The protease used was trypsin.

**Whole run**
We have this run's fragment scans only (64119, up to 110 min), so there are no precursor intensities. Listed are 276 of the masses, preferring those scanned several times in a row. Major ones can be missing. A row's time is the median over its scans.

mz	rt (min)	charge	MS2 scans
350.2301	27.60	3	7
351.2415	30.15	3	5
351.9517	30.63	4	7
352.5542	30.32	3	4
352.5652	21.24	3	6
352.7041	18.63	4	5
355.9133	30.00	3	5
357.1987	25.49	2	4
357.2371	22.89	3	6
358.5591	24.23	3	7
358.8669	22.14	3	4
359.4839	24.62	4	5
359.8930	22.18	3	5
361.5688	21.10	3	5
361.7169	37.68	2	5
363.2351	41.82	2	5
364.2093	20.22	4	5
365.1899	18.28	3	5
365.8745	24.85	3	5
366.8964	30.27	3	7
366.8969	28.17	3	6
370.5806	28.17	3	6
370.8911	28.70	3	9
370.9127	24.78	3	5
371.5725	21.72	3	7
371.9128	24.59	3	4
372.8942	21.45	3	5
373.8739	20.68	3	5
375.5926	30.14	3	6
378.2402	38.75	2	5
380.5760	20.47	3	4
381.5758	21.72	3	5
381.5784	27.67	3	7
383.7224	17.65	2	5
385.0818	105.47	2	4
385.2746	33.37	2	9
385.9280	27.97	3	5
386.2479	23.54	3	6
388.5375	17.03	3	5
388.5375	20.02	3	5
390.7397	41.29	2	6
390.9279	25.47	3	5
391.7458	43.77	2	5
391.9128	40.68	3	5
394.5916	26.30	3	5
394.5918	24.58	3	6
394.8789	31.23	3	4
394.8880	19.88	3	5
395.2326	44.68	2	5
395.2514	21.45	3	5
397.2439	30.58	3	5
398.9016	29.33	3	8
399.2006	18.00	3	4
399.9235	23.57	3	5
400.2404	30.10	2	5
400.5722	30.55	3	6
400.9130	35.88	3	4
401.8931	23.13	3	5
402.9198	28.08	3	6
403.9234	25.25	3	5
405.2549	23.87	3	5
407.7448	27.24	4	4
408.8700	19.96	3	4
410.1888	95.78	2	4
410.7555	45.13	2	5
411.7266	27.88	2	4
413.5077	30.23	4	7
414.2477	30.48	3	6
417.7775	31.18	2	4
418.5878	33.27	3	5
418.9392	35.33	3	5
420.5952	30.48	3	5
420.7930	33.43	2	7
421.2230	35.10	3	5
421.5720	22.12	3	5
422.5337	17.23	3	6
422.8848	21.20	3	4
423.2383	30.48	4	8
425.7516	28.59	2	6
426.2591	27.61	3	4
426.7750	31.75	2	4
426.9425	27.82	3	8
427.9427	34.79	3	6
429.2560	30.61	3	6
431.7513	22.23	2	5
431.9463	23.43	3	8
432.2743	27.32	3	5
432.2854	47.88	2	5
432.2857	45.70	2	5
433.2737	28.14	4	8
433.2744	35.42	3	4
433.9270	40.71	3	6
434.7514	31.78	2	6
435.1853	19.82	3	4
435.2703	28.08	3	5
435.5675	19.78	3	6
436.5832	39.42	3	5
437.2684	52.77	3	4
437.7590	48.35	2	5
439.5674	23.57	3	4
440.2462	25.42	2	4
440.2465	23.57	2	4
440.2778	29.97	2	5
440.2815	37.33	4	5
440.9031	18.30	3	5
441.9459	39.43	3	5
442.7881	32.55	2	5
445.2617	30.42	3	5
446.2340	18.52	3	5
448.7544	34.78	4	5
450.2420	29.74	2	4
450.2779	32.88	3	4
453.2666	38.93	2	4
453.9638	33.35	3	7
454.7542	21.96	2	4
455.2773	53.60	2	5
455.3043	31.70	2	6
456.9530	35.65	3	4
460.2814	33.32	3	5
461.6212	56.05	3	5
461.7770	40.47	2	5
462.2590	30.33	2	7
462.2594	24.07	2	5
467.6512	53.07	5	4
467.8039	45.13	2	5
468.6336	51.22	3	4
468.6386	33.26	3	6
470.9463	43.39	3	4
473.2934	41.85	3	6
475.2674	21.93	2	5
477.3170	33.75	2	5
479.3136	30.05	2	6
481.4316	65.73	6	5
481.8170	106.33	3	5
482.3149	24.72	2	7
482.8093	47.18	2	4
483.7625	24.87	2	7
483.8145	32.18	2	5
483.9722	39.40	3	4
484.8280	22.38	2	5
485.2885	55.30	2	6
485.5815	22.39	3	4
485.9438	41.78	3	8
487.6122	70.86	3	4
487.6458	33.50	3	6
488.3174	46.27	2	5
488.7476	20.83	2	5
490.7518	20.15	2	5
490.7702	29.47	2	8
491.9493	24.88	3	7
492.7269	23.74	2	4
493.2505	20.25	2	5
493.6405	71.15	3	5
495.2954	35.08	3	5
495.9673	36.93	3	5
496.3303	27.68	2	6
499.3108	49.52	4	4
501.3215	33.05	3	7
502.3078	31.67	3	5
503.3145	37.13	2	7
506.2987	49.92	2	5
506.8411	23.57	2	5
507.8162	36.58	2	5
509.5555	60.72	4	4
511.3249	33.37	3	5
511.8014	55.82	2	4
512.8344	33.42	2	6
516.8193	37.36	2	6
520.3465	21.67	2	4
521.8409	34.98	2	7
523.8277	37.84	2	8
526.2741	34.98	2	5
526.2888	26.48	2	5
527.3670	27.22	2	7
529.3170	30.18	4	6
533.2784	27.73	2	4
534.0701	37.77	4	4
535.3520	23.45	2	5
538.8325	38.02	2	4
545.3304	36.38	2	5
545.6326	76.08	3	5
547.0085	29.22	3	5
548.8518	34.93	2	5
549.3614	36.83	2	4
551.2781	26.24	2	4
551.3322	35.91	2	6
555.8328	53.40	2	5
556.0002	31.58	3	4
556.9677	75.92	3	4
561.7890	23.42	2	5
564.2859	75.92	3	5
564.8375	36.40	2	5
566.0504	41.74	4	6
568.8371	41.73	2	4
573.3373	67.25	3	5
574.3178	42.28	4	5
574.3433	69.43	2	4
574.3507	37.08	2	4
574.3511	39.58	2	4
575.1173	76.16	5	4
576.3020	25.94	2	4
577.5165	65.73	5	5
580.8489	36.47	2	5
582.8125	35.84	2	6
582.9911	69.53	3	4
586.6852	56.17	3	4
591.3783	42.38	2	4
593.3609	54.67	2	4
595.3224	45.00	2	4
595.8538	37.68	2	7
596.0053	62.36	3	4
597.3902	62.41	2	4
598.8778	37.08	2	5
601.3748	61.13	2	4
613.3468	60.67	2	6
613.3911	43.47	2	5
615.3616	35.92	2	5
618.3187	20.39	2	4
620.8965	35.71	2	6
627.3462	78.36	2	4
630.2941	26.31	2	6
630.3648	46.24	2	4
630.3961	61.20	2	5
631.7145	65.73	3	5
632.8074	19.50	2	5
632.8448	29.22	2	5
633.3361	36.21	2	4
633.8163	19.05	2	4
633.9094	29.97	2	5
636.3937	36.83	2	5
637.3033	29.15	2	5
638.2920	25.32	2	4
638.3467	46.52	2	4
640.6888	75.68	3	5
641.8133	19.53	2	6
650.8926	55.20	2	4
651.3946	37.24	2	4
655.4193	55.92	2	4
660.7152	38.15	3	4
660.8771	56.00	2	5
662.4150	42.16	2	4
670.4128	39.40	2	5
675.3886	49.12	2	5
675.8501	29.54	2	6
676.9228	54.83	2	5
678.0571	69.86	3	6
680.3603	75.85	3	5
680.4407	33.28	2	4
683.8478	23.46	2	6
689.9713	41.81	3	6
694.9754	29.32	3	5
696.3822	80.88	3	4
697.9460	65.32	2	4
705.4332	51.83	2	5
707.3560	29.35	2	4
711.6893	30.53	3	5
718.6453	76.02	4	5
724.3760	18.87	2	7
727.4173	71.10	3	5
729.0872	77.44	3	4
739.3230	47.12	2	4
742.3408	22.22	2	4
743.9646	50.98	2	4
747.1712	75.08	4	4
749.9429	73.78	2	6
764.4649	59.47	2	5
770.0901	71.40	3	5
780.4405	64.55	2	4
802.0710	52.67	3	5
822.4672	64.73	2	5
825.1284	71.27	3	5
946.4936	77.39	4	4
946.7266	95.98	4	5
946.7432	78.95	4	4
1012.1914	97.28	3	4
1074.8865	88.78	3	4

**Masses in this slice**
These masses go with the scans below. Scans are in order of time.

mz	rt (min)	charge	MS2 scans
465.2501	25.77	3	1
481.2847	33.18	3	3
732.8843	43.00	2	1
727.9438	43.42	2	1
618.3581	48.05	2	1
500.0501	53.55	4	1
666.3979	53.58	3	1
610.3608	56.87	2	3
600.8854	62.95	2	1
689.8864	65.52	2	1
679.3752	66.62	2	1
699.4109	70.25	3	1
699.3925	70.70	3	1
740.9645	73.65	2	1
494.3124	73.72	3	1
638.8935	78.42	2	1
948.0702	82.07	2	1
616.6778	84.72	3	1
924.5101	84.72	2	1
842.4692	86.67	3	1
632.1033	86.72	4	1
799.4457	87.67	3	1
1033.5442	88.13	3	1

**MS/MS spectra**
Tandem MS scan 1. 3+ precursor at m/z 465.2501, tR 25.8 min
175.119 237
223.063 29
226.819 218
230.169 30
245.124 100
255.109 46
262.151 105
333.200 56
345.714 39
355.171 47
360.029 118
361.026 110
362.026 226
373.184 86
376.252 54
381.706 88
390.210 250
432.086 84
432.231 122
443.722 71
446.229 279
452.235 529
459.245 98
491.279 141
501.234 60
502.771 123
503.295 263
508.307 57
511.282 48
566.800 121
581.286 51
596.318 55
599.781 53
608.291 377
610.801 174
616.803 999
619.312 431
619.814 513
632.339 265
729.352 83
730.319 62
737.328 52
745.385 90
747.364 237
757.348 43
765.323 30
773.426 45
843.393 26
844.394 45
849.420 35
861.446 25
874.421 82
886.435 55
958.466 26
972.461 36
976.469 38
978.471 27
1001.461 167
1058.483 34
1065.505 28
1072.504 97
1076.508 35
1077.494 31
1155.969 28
What each peak is: 175.119 y1 | 245.124 y2-NH3 | 262.151 y2 | 373.184 y3-NH3 | 376.252 b1 | 381.706 b4(2+) | 390.210 y3 | 443.722 y7-NH3(2+) | 446.229 b5(2+) | 452.235 y7(2+) | 459.245 parent-H2O(3+) | 491.279 b2 | 501.234 y8-NH3(2+) | 502.771 b6(2+) | 503.295 y4 | 566.800 b7(2+) | 632.339 y5 | 729.352 y6-H2O | 745.385 b4-NH3 | 747.364 y6 | 874.421 b5-NH3 | 886.435 y7-NH3 | 1001.461 y8-NH3
Suggested sequence: [+304.2071]-ADRDEIQSR (0.99)

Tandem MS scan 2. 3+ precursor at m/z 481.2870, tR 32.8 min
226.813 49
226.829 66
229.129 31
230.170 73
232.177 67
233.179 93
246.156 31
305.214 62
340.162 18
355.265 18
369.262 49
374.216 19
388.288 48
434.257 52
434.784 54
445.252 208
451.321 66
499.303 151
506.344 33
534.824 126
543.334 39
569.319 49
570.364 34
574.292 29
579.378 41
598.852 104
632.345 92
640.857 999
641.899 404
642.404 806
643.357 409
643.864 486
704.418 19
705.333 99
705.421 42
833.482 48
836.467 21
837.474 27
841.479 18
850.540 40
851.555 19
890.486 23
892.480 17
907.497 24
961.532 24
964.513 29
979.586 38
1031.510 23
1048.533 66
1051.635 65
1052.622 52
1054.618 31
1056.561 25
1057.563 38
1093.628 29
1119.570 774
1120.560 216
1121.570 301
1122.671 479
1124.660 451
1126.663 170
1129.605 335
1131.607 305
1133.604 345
What each peak is: 229.129 y2-NH3 | 246.156 y2 | 305.214 intact tag | 369.262 b1(2+) | 374.216 y3 | 434.784 b2(2+) | 445.252 y4 | 499.303 b3(2+) | 534.824 b4(2+) | 574.292 y5 | 598.852 b5(2+) | 705.333 y6 | 850.540 b2-H2O | 979.586 b3-H2O
Suggested sequence: [+304.2071]-K[+304.2071]MEAQAR (0.90)

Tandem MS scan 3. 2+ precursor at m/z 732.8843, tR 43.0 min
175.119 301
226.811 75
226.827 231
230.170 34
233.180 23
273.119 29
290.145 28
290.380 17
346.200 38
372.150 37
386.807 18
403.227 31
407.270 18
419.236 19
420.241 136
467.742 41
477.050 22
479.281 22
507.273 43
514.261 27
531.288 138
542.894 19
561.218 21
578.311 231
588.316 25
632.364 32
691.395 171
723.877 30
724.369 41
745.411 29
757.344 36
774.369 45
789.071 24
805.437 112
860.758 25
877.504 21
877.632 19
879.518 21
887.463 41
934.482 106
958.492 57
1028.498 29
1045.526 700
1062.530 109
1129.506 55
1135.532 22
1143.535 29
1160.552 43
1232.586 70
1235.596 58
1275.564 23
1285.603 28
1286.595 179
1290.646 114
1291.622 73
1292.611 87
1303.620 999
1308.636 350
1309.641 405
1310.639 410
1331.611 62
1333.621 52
What each peak is: 175.119 y1 | 273.119 y2-NH3 | 290.145 y2 | 372.150 int NEQ | 403.227 y3 | 420.241 b1 | 479.281 a2 | 507.273 b2 | 514.261 y4-NH3 | 531.288 y4 | 578.311 b3 | 691.395 b4 | 723.877 parent-H2O(2+) | 724.369 parent-NH3(2+) | 757.344 y6-NH3 | 774.369 y6 | 805.437 b5 | 887.463 y7 | 934.482 b6 | 958.492 y8 | 1028.498 y9-NH3 | 1045.526 y9 | 1062.530 b7 | 1290.646 b9
Suggested sequence: [+304.2071]-DSAINEQIDR (0.99)

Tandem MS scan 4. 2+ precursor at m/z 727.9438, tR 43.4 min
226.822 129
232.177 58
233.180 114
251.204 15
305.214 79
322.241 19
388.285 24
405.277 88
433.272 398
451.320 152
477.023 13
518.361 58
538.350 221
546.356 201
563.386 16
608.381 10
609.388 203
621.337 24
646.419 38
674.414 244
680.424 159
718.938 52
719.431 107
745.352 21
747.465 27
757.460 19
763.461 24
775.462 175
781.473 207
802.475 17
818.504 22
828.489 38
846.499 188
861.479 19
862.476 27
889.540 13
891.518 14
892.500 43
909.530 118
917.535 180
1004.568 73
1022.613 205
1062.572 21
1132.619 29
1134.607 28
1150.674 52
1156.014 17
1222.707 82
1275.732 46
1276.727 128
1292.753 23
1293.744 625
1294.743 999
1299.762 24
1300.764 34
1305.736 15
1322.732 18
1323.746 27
What each peak is: 305.214 intact tag | 405.277 a1 | 433.272 b1 | 451.320 y1 | 518.361 a2 | 538.350 y2 | 546.356 b2 | 609.388 y3 | 646.419 a3 | 674.414 b3 | 680.424 y4 | 718.938 parent-H2O(2+) | 719.431 parent-NH3(2+) | 747.465 a4 | 763.461 y5-H2O | 775.462 b4 | 781.473 y5 | 818.504 a5 | 828.489 b5-H2O | 846.499 b5 | 889.540 a6 | 891.518 y6-H2O | 892.500 y6-NH3 | 909.530 y6 | 917.535 b6 | 1004.568 b7 | 1022.613 y7
Suggested sequence: [+304.2071]-QLQTAASK[+304.2071] (0.99)

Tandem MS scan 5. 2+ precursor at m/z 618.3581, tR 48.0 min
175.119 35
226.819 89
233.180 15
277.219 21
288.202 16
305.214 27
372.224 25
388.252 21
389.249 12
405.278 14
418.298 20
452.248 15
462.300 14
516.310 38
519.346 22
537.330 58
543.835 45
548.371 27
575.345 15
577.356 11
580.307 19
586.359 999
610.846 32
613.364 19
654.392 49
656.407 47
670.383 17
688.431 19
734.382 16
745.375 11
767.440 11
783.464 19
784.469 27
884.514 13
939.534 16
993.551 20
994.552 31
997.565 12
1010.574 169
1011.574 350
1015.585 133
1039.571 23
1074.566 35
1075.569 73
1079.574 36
What each peak is: 175.119 y1 | 288.202 y2 | 305.214 intact tag | 372.224 y3-NH3 | 389.249 y3 | 452.248 b1 | 516.310 b2-CH4SO | 580.307 b2 | 586.359 parent-CH4SO(2+) | 613.364 b3-CH4SO | 656.407 y6 | 670.383 b4-CH4SO | 734.382 b4 | 767.440 y7-NH3 | 783.464 b5-CH4SO | 784.469 y7 | 884.514 b6-CH4SO
Suggested sequence: [+304.2071]-M[+15.9949]QPGITLR (0.90)

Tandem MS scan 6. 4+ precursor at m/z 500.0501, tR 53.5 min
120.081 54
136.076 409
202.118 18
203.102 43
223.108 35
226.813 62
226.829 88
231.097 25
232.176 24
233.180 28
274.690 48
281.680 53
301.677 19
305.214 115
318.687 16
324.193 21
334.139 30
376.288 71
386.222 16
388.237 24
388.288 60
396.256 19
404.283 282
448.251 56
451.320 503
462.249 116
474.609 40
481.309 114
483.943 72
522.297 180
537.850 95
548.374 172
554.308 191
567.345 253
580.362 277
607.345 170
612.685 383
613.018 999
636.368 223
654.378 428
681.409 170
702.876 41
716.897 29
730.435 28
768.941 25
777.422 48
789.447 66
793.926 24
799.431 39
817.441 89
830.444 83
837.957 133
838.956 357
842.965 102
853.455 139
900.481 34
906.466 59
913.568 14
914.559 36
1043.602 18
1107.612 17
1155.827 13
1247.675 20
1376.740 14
What each peak is: 120.081 imm F | 274.690 y2(2+) | 305.214 intact tag | 324.193 b3(2+) | 334.139 int EGF | 396.256 y4(2+) | 451.320 y1 | 462.249 b5(2+) | 481.309 y6(2+) | 483.943 b10(3+) | 537.850 y7(2+) | 548.374 y2 | 554.308 b7(2+) | 716.897 b10-NH3(2+) | 768.941 y11(2+) | 777.422 b4-NH3 | 906.466 b5-NH3 | 1107.612 b7
Suggested sequence: [+304.2071]-REGFELAVSRPK[+304.2071] (0.99)

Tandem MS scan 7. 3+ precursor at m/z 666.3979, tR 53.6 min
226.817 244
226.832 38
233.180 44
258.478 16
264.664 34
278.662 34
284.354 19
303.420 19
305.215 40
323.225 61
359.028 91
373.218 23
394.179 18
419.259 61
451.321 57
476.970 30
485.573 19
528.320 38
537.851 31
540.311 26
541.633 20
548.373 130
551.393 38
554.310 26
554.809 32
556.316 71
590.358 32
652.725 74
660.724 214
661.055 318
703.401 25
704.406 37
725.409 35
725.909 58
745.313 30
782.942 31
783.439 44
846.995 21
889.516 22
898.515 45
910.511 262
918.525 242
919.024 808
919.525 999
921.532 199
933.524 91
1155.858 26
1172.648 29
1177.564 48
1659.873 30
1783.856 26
Same neutral mass as scan 6, in a different charge state and at about the same time. The peaks in common include scan 6's b7(2+), y1, y2 and y7(2+).
What each peak is: 305.215 intact tag | 451.321 y1 | 537.851 y7(2+) | 548.373 y2 | 554.310 b7(2+) | 554.809 b7(2+) iso1 | 590.358 b2 | 660.724 parent-NH3(3+) | 661.055 parent-NH3(3+) iso1 | 725.409 b10(2+) | 725.909 b10(2+) iso1
Suggested sequence: [+304.2071]-REGFELAVSRPK[+304.2071] (0.90)

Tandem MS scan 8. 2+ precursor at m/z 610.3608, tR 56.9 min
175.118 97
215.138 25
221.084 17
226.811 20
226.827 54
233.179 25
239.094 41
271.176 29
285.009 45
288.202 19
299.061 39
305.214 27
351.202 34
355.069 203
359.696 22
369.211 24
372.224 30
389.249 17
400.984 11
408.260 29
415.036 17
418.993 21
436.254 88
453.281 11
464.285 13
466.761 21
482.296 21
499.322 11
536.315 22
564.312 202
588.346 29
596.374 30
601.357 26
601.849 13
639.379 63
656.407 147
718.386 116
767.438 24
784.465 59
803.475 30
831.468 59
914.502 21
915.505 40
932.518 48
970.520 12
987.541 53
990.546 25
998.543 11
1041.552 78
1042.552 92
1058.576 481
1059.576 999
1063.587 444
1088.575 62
Against scan 5, this peptide measures about 15.99 Da lighter. Recurring here: that scan's y1, y2, y3, y6 and y7. Moved by the same mass: that scan's b1 to 436.254, b2 to 564.312, b4 to 718.386.
What each peak is: 175.118 y1 | 271.176 y2-NH3 | 288.202 y2 | 305.214 intact tag | 369.211 int PGIT | 372.224 y3-NH3 | 389.249 y3 | 408.260 a1 | 436.254 b1 | 482.296 int PGITL | 536.315 a2 | 564.312 b2 | 601.357 parent-H2O(2+) | 601.849 parent-NH3(2+) | 639.379 y6-NH3 | 656.407 y6 | 718.386 b4 | 767.438 y7-NH3 | 784.465 y7 | 803.475 a5 | 831.468 b5 | 914.502 b6-H2O | 932.518 b6
Suggested sequence: [+304.2071]-MQPGITLR (0.99)

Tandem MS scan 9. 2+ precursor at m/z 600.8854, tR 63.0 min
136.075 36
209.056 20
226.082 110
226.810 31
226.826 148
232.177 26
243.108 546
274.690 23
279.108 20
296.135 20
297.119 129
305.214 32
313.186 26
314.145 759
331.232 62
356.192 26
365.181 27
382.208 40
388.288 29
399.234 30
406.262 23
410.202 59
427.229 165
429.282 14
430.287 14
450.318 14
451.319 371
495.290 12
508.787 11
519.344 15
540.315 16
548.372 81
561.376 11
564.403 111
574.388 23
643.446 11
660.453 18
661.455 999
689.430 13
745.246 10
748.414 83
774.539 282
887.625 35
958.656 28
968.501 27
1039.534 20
What each peak is: 226.082 b2-NH3 | 243.108 b2 | 296.135 b3-H2O | 297.119 b3-NH3 | 305.214 intact tag | 313.186 int QAI | 314.145 b3 | 399.234 a4 | 410.202 b4-NH3 | 427.229 b4 | 451.319 y1 | 540.315 b5 | 564.403 y2 | 643.446 y3-H2O | 661.455 y3 | 774.539 y4 | 887.625 y5 | 958.656 y6
Suggested sequence: NQAILPLK[+304.2071] (0.99)

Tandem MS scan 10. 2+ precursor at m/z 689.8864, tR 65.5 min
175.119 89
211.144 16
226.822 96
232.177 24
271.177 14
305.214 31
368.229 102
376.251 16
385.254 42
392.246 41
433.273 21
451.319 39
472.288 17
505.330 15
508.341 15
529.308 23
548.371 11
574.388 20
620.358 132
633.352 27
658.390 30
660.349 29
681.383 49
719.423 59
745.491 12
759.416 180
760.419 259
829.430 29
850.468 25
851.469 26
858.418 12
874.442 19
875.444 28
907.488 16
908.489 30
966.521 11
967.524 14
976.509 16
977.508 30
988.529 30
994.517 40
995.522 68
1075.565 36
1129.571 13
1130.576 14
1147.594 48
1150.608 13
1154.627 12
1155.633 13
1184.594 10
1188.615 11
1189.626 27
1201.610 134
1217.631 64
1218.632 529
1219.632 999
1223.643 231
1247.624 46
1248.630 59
What each peak is: 175.119 y1 | 271.177 y2-NH3 | 305.214 intact tag | 368.229 y3-NH3 | 385.254 y3 | 392.246 b1 | 472.288 y4 | 505.330 b2 | 529.308 y5 | 620.358 b3 | 660.349 y6 | 719.423 b4 | 759.416 y7 | 850.468 b5 | 851.469 b5 iso1 | 874.442 y8 | 907.488 b6 | 966.521 a7 | 976.509 b7-H2O | 994.517 b7
Suggested sequence: [+304.2071]-SLDVMGSPIR (0.99)

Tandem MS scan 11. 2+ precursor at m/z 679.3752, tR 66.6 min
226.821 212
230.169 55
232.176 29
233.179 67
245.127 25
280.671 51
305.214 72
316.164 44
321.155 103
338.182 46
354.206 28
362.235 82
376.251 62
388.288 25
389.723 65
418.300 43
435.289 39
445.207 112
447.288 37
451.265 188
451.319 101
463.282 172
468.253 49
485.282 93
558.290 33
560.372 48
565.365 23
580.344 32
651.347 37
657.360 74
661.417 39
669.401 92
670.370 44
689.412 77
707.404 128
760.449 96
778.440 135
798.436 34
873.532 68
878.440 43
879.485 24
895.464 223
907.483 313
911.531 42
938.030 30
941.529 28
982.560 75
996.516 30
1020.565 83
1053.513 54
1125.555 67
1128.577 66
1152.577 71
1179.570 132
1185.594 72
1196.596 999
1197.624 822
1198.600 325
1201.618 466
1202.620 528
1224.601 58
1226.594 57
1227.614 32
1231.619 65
What each peak is: 305.214 intact tag | 316.164 int PFA | 321.155 y2-NH3 | 338.182 y2 | 362.235 b1 | 435.289 a2 | 445.207 int PFAE | 451.265 y3 | 463.282 b2 | 558.290 int PFAEI | 651.347 y5 | 670.370 parent-H2O(2+) | 707.404 b4 | 778.440 b5 | 878.440 y7-NH3 | 879.485 a6 | 895.464 y7 | 907.483 b6 | 996.516 y8 | 1020.565 b7
Suggested sequence: [+304.2071]-GTPFAEIYR (0.99)

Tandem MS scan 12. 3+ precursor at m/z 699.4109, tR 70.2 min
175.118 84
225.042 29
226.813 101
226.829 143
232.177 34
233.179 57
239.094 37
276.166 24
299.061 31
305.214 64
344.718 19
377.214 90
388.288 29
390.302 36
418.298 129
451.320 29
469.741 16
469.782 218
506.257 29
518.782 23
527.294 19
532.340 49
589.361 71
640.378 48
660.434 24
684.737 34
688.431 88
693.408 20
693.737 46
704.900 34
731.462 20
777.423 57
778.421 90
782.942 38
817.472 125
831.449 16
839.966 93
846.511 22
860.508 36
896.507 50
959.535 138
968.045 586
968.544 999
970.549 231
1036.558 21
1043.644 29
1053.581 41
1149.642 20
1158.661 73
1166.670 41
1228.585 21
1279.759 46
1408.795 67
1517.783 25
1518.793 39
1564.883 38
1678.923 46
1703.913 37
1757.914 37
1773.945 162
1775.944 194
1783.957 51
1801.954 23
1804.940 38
What each peak is: 175.118 y1 | 276.166 y2 | 305.214 intact tag | 377.214 y3 | 390.302 a1 | 418.298 b1 | 469.782 y5(2+) | 506.257 y4 | 518.782 y6-NH3(2+) | 527.294 y6(2+) | 532.340 b2 | 589.361 b3 | 640.378 y8(2+) | 660.434 a4 | 688.431 b4 | 693.408 parent-H2O(3+) | 693.737 parent-NH3(3+) | 704.900 y9(2+) | 778.421 int DK[+304.2071]ET | 782.942 y11(2+) | 817.472 b5 | 831.449 y12-NH3(2+) | 839.966 y12(2+) | 860.508 b10(2+) | 1036.558 y6-NH3 | 1043.644 b7 | 1053.581 y6 | 1149.642 y7-NH3 | 1158.661 b8 | 1166.670 y7 | 1279.759 y8 | 1408.795 y9 | 1564.883 y11 | 1678.923 y12
Suggested sequence: [+304.2071]-LNGVELLDK[+304.2071]ETTR (0.99)

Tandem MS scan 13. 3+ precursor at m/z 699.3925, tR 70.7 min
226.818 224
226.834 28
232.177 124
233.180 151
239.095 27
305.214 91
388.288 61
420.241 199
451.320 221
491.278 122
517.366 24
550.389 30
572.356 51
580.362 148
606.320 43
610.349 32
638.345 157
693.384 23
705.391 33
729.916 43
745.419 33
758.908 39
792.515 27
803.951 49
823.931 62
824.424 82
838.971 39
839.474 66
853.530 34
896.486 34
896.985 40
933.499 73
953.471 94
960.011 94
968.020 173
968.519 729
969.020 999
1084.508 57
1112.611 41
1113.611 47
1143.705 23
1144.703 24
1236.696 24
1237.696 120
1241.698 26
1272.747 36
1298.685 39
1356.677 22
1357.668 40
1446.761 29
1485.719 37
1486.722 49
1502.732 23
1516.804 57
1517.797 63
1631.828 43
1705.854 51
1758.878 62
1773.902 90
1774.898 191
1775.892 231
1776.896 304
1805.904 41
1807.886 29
What each peak is: 305.214 intact tag | 420.241 b1 | 451.320 y1 | 491.278 b2 | 572.356 y4(2+) | 580.362 y2 | 610.349 a3 | 638.345 b3 | 693.384 parent-H2O(3+) | 729.916 y6(2+) | 758.908 b7(2+) | 824.424 b4 | 838.971 y8(2+) | 839.474 y8(2+) iso1 | 953.471 b5 | 1084.508 b6 | 1143.705 y4 | 1144.703 y4 iso1 | 1272.747 y5 | 1516.804 b7 | 1517.797 b7 iso1
Suggested sequence: [+304.2071]-DAFWEMK[+304.2071]EK[+304.2071] (0.99)

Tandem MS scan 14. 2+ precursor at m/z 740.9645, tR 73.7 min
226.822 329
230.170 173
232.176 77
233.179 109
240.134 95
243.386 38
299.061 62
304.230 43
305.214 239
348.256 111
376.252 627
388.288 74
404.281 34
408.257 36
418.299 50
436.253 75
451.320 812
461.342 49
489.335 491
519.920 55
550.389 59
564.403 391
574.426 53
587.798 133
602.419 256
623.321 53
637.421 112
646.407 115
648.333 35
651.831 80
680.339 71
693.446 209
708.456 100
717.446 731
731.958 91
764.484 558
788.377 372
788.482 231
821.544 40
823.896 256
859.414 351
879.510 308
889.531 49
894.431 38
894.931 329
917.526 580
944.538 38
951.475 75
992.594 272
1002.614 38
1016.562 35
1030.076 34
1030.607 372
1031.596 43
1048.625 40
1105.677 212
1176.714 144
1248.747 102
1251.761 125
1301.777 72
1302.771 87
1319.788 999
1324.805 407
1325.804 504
What each peak is: 305.214 intact tag | 348.256 a1 | 376.252 b1 | 451.320 y1 | 461.342 a2 | 489.335 b2 | 564.403 y2 | 574.426 a3 | 602.419 b3 | 693.446 y3 | 717.446 b4 | 731.958 parent-H2O(2+) | 764.484 y4 | 788.482 b5 | 879.510 y5 | 889.531 a6 | 917.526 b6 | 992.594 y6 | 1002.614 a7 | 1030.607 b7 | 1105.677 y7
Suggested sequence: [+304.2071]-ALLDAELK[+304.2071] (0.99)

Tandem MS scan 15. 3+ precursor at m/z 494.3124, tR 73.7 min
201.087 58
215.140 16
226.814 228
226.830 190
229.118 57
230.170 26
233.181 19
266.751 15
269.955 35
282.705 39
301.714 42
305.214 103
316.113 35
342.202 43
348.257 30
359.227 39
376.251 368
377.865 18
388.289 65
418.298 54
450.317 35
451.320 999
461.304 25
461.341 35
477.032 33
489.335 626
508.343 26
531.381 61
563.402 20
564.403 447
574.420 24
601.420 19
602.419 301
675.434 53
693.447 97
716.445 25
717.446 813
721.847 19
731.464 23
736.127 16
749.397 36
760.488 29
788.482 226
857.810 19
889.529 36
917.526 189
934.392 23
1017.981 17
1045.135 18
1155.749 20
Same neutral mass as scan 14, in a different charge state and at about the same time. Shared peaks include scan 14's b2, b3, b4, b5, b6, y1, y2 and y3.
What each peak is: 201.087 int AE | 229.118 int LD | 282.705 y2(2+) | 305.214 intact tag | 316.113 int DAE | 342.202 int LLD | 348.257 a1 | 376.251 b1 | 451.320 y1 | 461.341 a2 | 489.335 b2 | 564.403 y2 | 574.420 a3 | 602.419 b3 | 675.434 y3-H2O | 693.447 y3 | 717.446 b4 | 760.488 a5 | 788.482 b5 | 889.529 a6 | 917.526 b6
Suggested sequence: [+304.2071]-ALLDAELK[+304.2071] (0.99)

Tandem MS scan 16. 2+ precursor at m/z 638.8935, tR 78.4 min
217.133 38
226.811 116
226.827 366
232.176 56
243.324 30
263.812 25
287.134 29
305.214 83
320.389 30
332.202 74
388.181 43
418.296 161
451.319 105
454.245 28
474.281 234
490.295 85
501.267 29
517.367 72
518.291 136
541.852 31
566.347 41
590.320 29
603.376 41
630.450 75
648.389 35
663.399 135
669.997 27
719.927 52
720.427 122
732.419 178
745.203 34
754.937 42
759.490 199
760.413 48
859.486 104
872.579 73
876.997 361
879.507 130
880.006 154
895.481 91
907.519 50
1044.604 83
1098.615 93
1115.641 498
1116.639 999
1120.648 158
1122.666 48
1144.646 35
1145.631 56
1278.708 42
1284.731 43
What each peak is: 287.134 y2-NH3 | 305.214 intact tag | 388.181 y3-NH3 | 418.296 b1 | 501.267 y4-NH3 | 517.367 b2 | 518.291 y4 | 630.450 b3 | 759.490 b4 | 760.413 y6 | 859.486 y7 | 872.579 b5
Suggested sequence: [+304.2071]-IVLEITER (0.80) or [+304.2071]-LVLELTER (0.15)

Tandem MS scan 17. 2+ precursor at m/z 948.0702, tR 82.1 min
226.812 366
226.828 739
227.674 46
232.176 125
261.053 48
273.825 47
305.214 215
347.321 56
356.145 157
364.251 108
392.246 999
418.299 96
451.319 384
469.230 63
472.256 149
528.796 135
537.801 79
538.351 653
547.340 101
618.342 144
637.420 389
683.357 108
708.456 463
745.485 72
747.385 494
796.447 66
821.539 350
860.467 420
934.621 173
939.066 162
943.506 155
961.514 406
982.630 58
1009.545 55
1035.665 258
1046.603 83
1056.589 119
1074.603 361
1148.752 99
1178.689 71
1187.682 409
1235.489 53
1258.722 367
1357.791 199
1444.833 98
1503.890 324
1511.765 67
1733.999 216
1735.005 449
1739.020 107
What each peak is: 305.214 intact tag | 356.145 int PEE | 364.251 a1 | 392.246 b1 | 451.319 y1 | 469.230 int PEEI | 538.351 y2 | 618.342 b3 | 637.420 y3 | 683.357 int PEEITL | 708.456 y4 | 747.385 b4 | 821.539 y5 | 860.467 b5 | 934.621 y6 | 939.066 parent-H2O(2+) | 943.506 b6-H2O | 961.514 b6 | 1035.665 y7 | 1046.603 a7 | 1056.589 b7-H2O | 1074.603 b7 | 1148.752 y8 | 1187.682 b8 | 1258.722 b9 | 1357.791 b10 | 1444.833 b11 | 1503.890 y11
Suggested sequence: [+304.2071]-SPEEITLLAVSK[+304.2071] (0.99)

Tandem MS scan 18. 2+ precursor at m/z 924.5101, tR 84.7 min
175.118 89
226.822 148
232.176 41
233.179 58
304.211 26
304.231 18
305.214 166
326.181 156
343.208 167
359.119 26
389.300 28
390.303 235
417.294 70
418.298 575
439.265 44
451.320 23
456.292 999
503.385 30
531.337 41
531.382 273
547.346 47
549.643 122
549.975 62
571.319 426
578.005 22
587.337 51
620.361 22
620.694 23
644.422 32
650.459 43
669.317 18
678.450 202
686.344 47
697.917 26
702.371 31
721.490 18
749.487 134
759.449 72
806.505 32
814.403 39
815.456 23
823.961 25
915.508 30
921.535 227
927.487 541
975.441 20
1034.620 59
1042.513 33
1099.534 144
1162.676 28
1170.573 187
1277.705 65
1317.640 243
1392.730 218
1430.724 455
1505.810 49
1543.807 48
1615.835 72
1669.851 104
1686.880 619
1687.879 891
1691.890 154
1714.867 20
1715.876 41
What each peak is: 175.118 y1 | 305.214 intact tag | 326.181 y3-NH3 | 343.208 y3 | 359.119 int QDD | 390.303 a1 | 418.298 b1 | 439.265 y4-NH3 | 456.292 y4 | 503.385 a2 | 531.382 b2 | 571.319 y5 | 650.459 a3 | 669.317 y6-NH3 | 678.450 b3 | 686.344 y6 | 721.490 a4 | 749.487 b4 | 806.505 b5 | 814.403 y7 | 915.508 parent-H2O(2+) | 921.535 b6 | 927.487 y8 | 1034.620 b7 | 1042.513 y9 | 1099.534 y10 | 1162.676 b8 | 1170.573 y11 | 1277.705 b9 | 1317.640 y12 | 1392.730 b10 | 1430.724 y13 | 1505.810 b11
Suggested sequence: [+304.2071]-ILFAGDLQDDLPAR (0.99)

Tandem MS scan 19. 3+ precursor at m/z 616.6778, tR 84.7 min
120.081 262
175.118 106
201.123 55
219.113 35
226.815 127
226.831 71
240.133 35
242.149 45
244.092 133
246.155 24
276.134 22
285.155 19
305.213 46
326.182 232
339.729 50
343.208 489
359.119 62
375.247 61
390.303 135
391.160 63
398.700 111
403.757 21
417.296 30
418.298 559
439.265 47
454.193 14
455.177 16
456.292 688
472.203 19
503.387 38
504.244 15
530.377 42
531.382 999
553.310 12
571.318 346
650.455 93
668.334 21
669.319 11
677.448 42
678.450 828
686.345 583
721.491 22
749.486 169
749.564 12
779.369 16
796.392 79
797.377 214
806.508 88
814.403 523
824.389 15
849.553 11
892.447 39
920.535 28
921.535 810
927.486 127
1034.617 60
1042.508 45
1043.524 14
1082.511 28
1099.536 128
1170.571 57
Same neutral mass as scan 18, in a different charge state and at about the same time. Shared peaks include that scan's y4, y5, y6, y7, y8, y9, y10 and y11.
What each peak is: 120.081 imm F | 175.118 y1 | 219.113 int FA | 242.149 int LQ | 244.092 int QD | 246.155 y2 | 276.134 int FAG | 305.213 intact tag | 326.182 y3-NH3 | 343.208 y3 | 359.119 int QDD | 390.303 a1 | 391.160 int FAGD | 398.700 y7-H2O(2+) | 418.298 b1 | 439.265 y4-NH3 | 456.292 y4 | 472.203 int DLQD | 503.387 a2 | 531.382 b2 | 553.310 y5-H2O | 571.318 y5 | 650.455 a3 | 668.334 y6-H2O | 669.319 y6-NH3 | 678.450 b3 | 686.345 y6 | 721.491 a4 | 749.486 b4 | 796.392 y7-H2O | 797.377 y7-NH3 | 806.508 b5 | 814.403 y7 | 921.535 b6 | 927.486 y8 | 1034.617 b7 | 1042.508 y9 | 1082.511 y10-NH3 | 1099.536 y10 | 1170.571 y11
Suggested sequence: [+304.2071]-ILFAGDLQDDLPAR (0.99)

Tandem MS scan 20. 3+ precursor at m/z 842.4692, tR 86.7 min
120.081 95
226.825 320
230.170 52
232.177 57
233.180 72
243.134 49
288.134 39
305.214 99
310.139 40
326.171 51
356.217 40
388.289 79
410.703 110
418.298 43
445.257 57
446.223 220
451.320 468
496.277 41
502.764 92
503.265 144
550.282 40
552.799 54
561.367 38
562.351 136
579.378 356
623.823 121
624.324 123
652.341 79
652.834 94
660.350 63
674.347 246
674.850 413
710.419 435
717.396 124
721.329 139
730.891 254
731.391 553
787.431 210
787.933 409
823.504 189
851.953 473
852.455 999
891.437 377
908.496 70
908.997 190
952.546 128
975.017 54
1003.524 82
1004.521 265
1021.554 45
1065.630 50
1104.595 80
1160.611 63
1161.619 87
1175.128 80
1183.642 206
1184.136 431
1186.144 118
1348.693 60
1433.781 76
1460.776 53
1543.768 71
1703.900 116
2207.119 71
What each peak is: 305.214 intact tag | 356.217 int LLE | 418.298 b1 | 445.257 b5(2+) | 451.320 y1 | 561.367 y2-H2O | 562.351 y2-NH3 | 579.378 y2 | 623.823 b8(2+) | 624.324 b8(2+) iso1 | 674.347 b9(2+) | 710.419 y3 | 730.891 b10(2+) | 787.431 b11(2+) | 823.504 y4 | 851.953 b12(2+) | 908.496 b13(2+) | 952.546 y5 | 1003.524 b6-NH3 | 1065.630 y6 | 1460.776 b10
Suggested sequence: [+304.2071]-IERGEMPETLLEIMQK[+304.2071] (0.99)

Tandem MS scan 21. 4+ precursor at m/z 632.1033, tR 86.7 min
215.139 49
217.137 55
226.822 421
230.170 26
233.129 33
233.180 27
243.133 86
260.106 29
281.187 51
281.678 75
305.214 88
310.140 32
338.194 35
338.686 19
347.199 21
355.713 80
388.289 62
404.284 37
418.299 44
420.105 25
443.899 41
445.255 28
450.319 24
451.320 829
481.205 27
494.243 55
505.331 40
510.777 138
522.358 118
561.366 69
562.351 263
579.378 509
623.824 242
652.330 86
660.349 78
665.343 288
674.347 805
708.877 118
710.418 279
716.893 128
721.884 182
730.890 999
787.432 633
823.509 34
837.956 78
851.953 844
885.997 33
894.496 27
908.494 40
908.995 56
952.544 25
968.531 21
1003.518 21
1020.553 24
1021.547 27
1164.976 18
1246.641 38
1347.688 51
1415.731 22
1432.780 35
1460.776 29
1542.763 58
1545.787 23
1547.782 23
The same neutral mass as scan 20, in a different charge state and at about the same time. Shared peaks include that scan's b11(2+), b12(2+), b13(2+), y1, y2, y3, y4 and y5.
What each peak is: 215.139 int TL | 243.133 int LE | 260.106 int MQ | 281.678 y2-NH3(2+) | 305.214 intact tag | 347.199 y3-NH3(2+) | 355.713 y3(2+) | 418.299 b1 | 445.255 b5(2+) | 451.320 y1 | 510.777 b6(2+) | 561.366 y2-H2O | 562.351 y2-NH3 | 579.378 y2 | 623.824 b8(2+) | 665.343 b9-H2O(2+) | 674.347 b9(2+) | 710.418 y3 | 721.884 b10-H2O(2+) | 730.890 b10(2+) | 787.432 b11(2+) | 823.509 y4 | 851.953 b12(2+) | 908.494 b13(2+) | 908.995 b13(2+) iso1 | 952.544 y5 | 1003.518 b6-NH3 | 1020.553 b6 | 1246.641 b8 | 1347.688 b9 | 1432.780 a10 | 1460.776 b10
Suggested sequence: [+304.2071]-IERGEMPETLLEIMQK[+304.2071] (0.99)

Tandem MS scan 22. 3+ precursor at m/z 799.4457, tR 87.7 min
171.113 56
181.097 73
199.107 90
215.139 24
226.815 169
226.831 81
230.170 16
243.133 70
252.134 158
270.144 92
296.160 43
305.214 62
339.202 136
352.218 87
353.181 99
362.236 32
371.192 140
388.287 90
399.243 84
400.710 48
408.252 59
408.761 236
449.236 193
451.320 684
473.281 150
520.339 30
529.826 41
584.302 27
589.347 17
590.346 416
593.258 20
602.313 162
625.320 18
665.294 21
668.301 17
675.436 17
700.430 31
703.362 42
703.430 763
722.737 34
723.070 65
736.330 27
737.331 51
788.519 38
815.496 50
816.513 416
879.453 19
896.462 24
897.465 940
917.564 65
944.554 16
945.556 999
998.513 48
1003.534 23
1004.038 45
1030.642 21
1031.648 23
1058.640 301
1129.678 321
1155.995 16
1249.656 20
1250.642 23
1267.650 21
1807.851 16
What each peak is: 171.113 int PT-CO | 181.097 int PT-H2O | 199.107 int PT | 215.139 int LE-CO | 243.133 int LE | 252.134 int APT-H2O | 270.144 int APT | 296.160 int TPP | 305.214 intact tag | 362.236 b1 | 371.192 int PTAT | 400.710 y4(2+) | 449.236 y5(2+) | 451.320 y1 | 584.302 y2-H2O | 590.346 b3 | 602.313 y2 | 625.320 y9-H2O(2+) | 675.436 a4 | 703.362 y3 | 703.430 b4 | 788.519 a5 | 816.513 b5 | 879.453 y5-H2O | 897.465 y5 | 917.564 a6 | 945.556 b6 | 998.513 y6 | 1030.642 a7 | 1031.648 a7 iso1 | 1058.640 b7 | 1129.678 b8 | 1267.650 y9
Suggested sequence: [+304.2071]-GLDLLEIAPTATPPTC[+47.9847]K[+304.2071] (0.90)

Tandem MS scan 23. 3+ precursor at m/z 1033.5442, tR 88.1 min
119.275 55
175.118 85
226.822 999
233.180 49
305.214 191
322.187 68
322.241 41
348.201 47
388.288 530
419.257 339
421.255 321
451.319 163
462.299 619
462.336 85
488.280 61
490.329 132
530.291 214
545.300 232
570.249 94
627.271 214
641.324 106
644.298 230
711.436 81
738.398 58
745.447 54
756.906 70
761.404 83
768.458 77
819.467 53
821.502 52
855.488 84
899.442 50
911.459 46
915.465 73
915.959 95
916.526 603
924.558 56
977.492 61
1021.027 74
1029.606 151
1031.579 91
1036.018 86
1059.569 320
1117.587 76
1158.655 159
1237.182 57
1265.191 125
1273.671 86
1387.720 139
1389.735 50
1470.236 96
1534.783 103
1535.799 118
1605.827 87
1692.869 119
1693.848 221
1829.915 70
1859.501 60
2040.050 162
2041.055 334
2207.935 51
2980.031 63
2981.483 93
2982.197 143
What each peak is: 175.118 y1 | 305.214 intact tag | 322.187 y2 | 348.201 int PLH | 419.257 b1 | 421.255 y3 | 530.291 b4(2+) | 570.249 b2 | 627.271 b3 | 641.324 int C[+47.9847]GK[+304.2071] | 738.398 b8-H2O(2+) | 819.467 y7 | 915.465 y16(2+) | 915.959 y16(2+) iso1 | 916.526 y8 | 1029.606 y9 | 1031.579 a4 | 1059.569 b4 | 1158.655 y10 | 1265.191 y20(2+) | 1273.671 y11 | 1387.720 y12 | 1389.735 b7-NH3 | 1534.783 y13 | 1535.799 y13 iso1 | 1605.827 y14 | 1692.869 y15 | 1829.915 y16 | 2040.050 y18 | 2041.055 y18 iso1
Suggested sequence: [+304.2071]-NC[+47.9847]GK[+304.2071]PLHSAFNDEIPAIVDVFR (0.90)

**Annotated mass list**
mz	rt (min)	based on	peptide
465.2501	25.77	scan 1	[+304.2071]-ADRDEIQSR
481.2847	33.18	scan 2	[+304.2071]-K[+304.2071]MEAQAR
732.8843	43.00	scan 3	[+304.2071]-DSAINEQIDR
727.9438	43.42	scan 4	[+304.2071]-QLQTAASK[+304.2071]
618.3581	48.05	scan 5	[+304.2071]-M[+15.9949]QPGITLR
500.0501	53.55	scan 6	[+304.2071]-REGFELAVSRPK[+304.2071]
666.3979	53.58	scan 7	[+304.2071]-REGFELAVSRPK[+304.2071]
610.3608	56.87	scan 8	[+304.2071]-MQPGITLR
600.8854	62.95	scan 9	NQAILPLK[+304.2071]
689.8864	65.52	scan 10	[+304.2071]-SLDVMGSPIR
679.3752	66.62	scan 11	[+304.2071]-GTPFAEIYR
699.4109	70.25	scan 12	[+304.2071]-LNGVELLDK[+304.2071]ETTR
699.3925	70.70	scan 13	[+304.2071]-DAFWEMK[+304.2071]EK[+304.2071]
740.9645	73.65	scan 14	[+304.2071]-ALLDAELK[+304.2071]
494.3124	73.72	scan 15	[+304.2071]-ALLDAELK[+304.2071]
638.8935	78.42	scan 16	[+304.2071]-IVLEITER (I or L uncertain)
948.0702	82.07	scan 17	[+304.2071]-SPEEITLLAVSK[+304.2071]
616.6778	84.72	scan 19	[+304.2071]-ILFAGDLQDDLPAR
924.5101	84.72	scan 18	[+304.2071]-ILFAGDLQDDLPAR
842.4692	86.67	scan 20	[+304.2071]-IERGEMPETLLEIMQK[+304.2071]
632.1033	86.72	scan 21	[+304.2071]-IERGEMPETLLEIMQK[+304.2071]
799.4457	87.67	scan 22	[+304.2071]-GLDLLEIAPTATPPTC[+47.9847]K[+304.2071]
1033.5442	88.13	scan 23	[+304.2071]-NC[+47.9847]GK[+304.2071]PLHSAFNDEIPAIVDVFR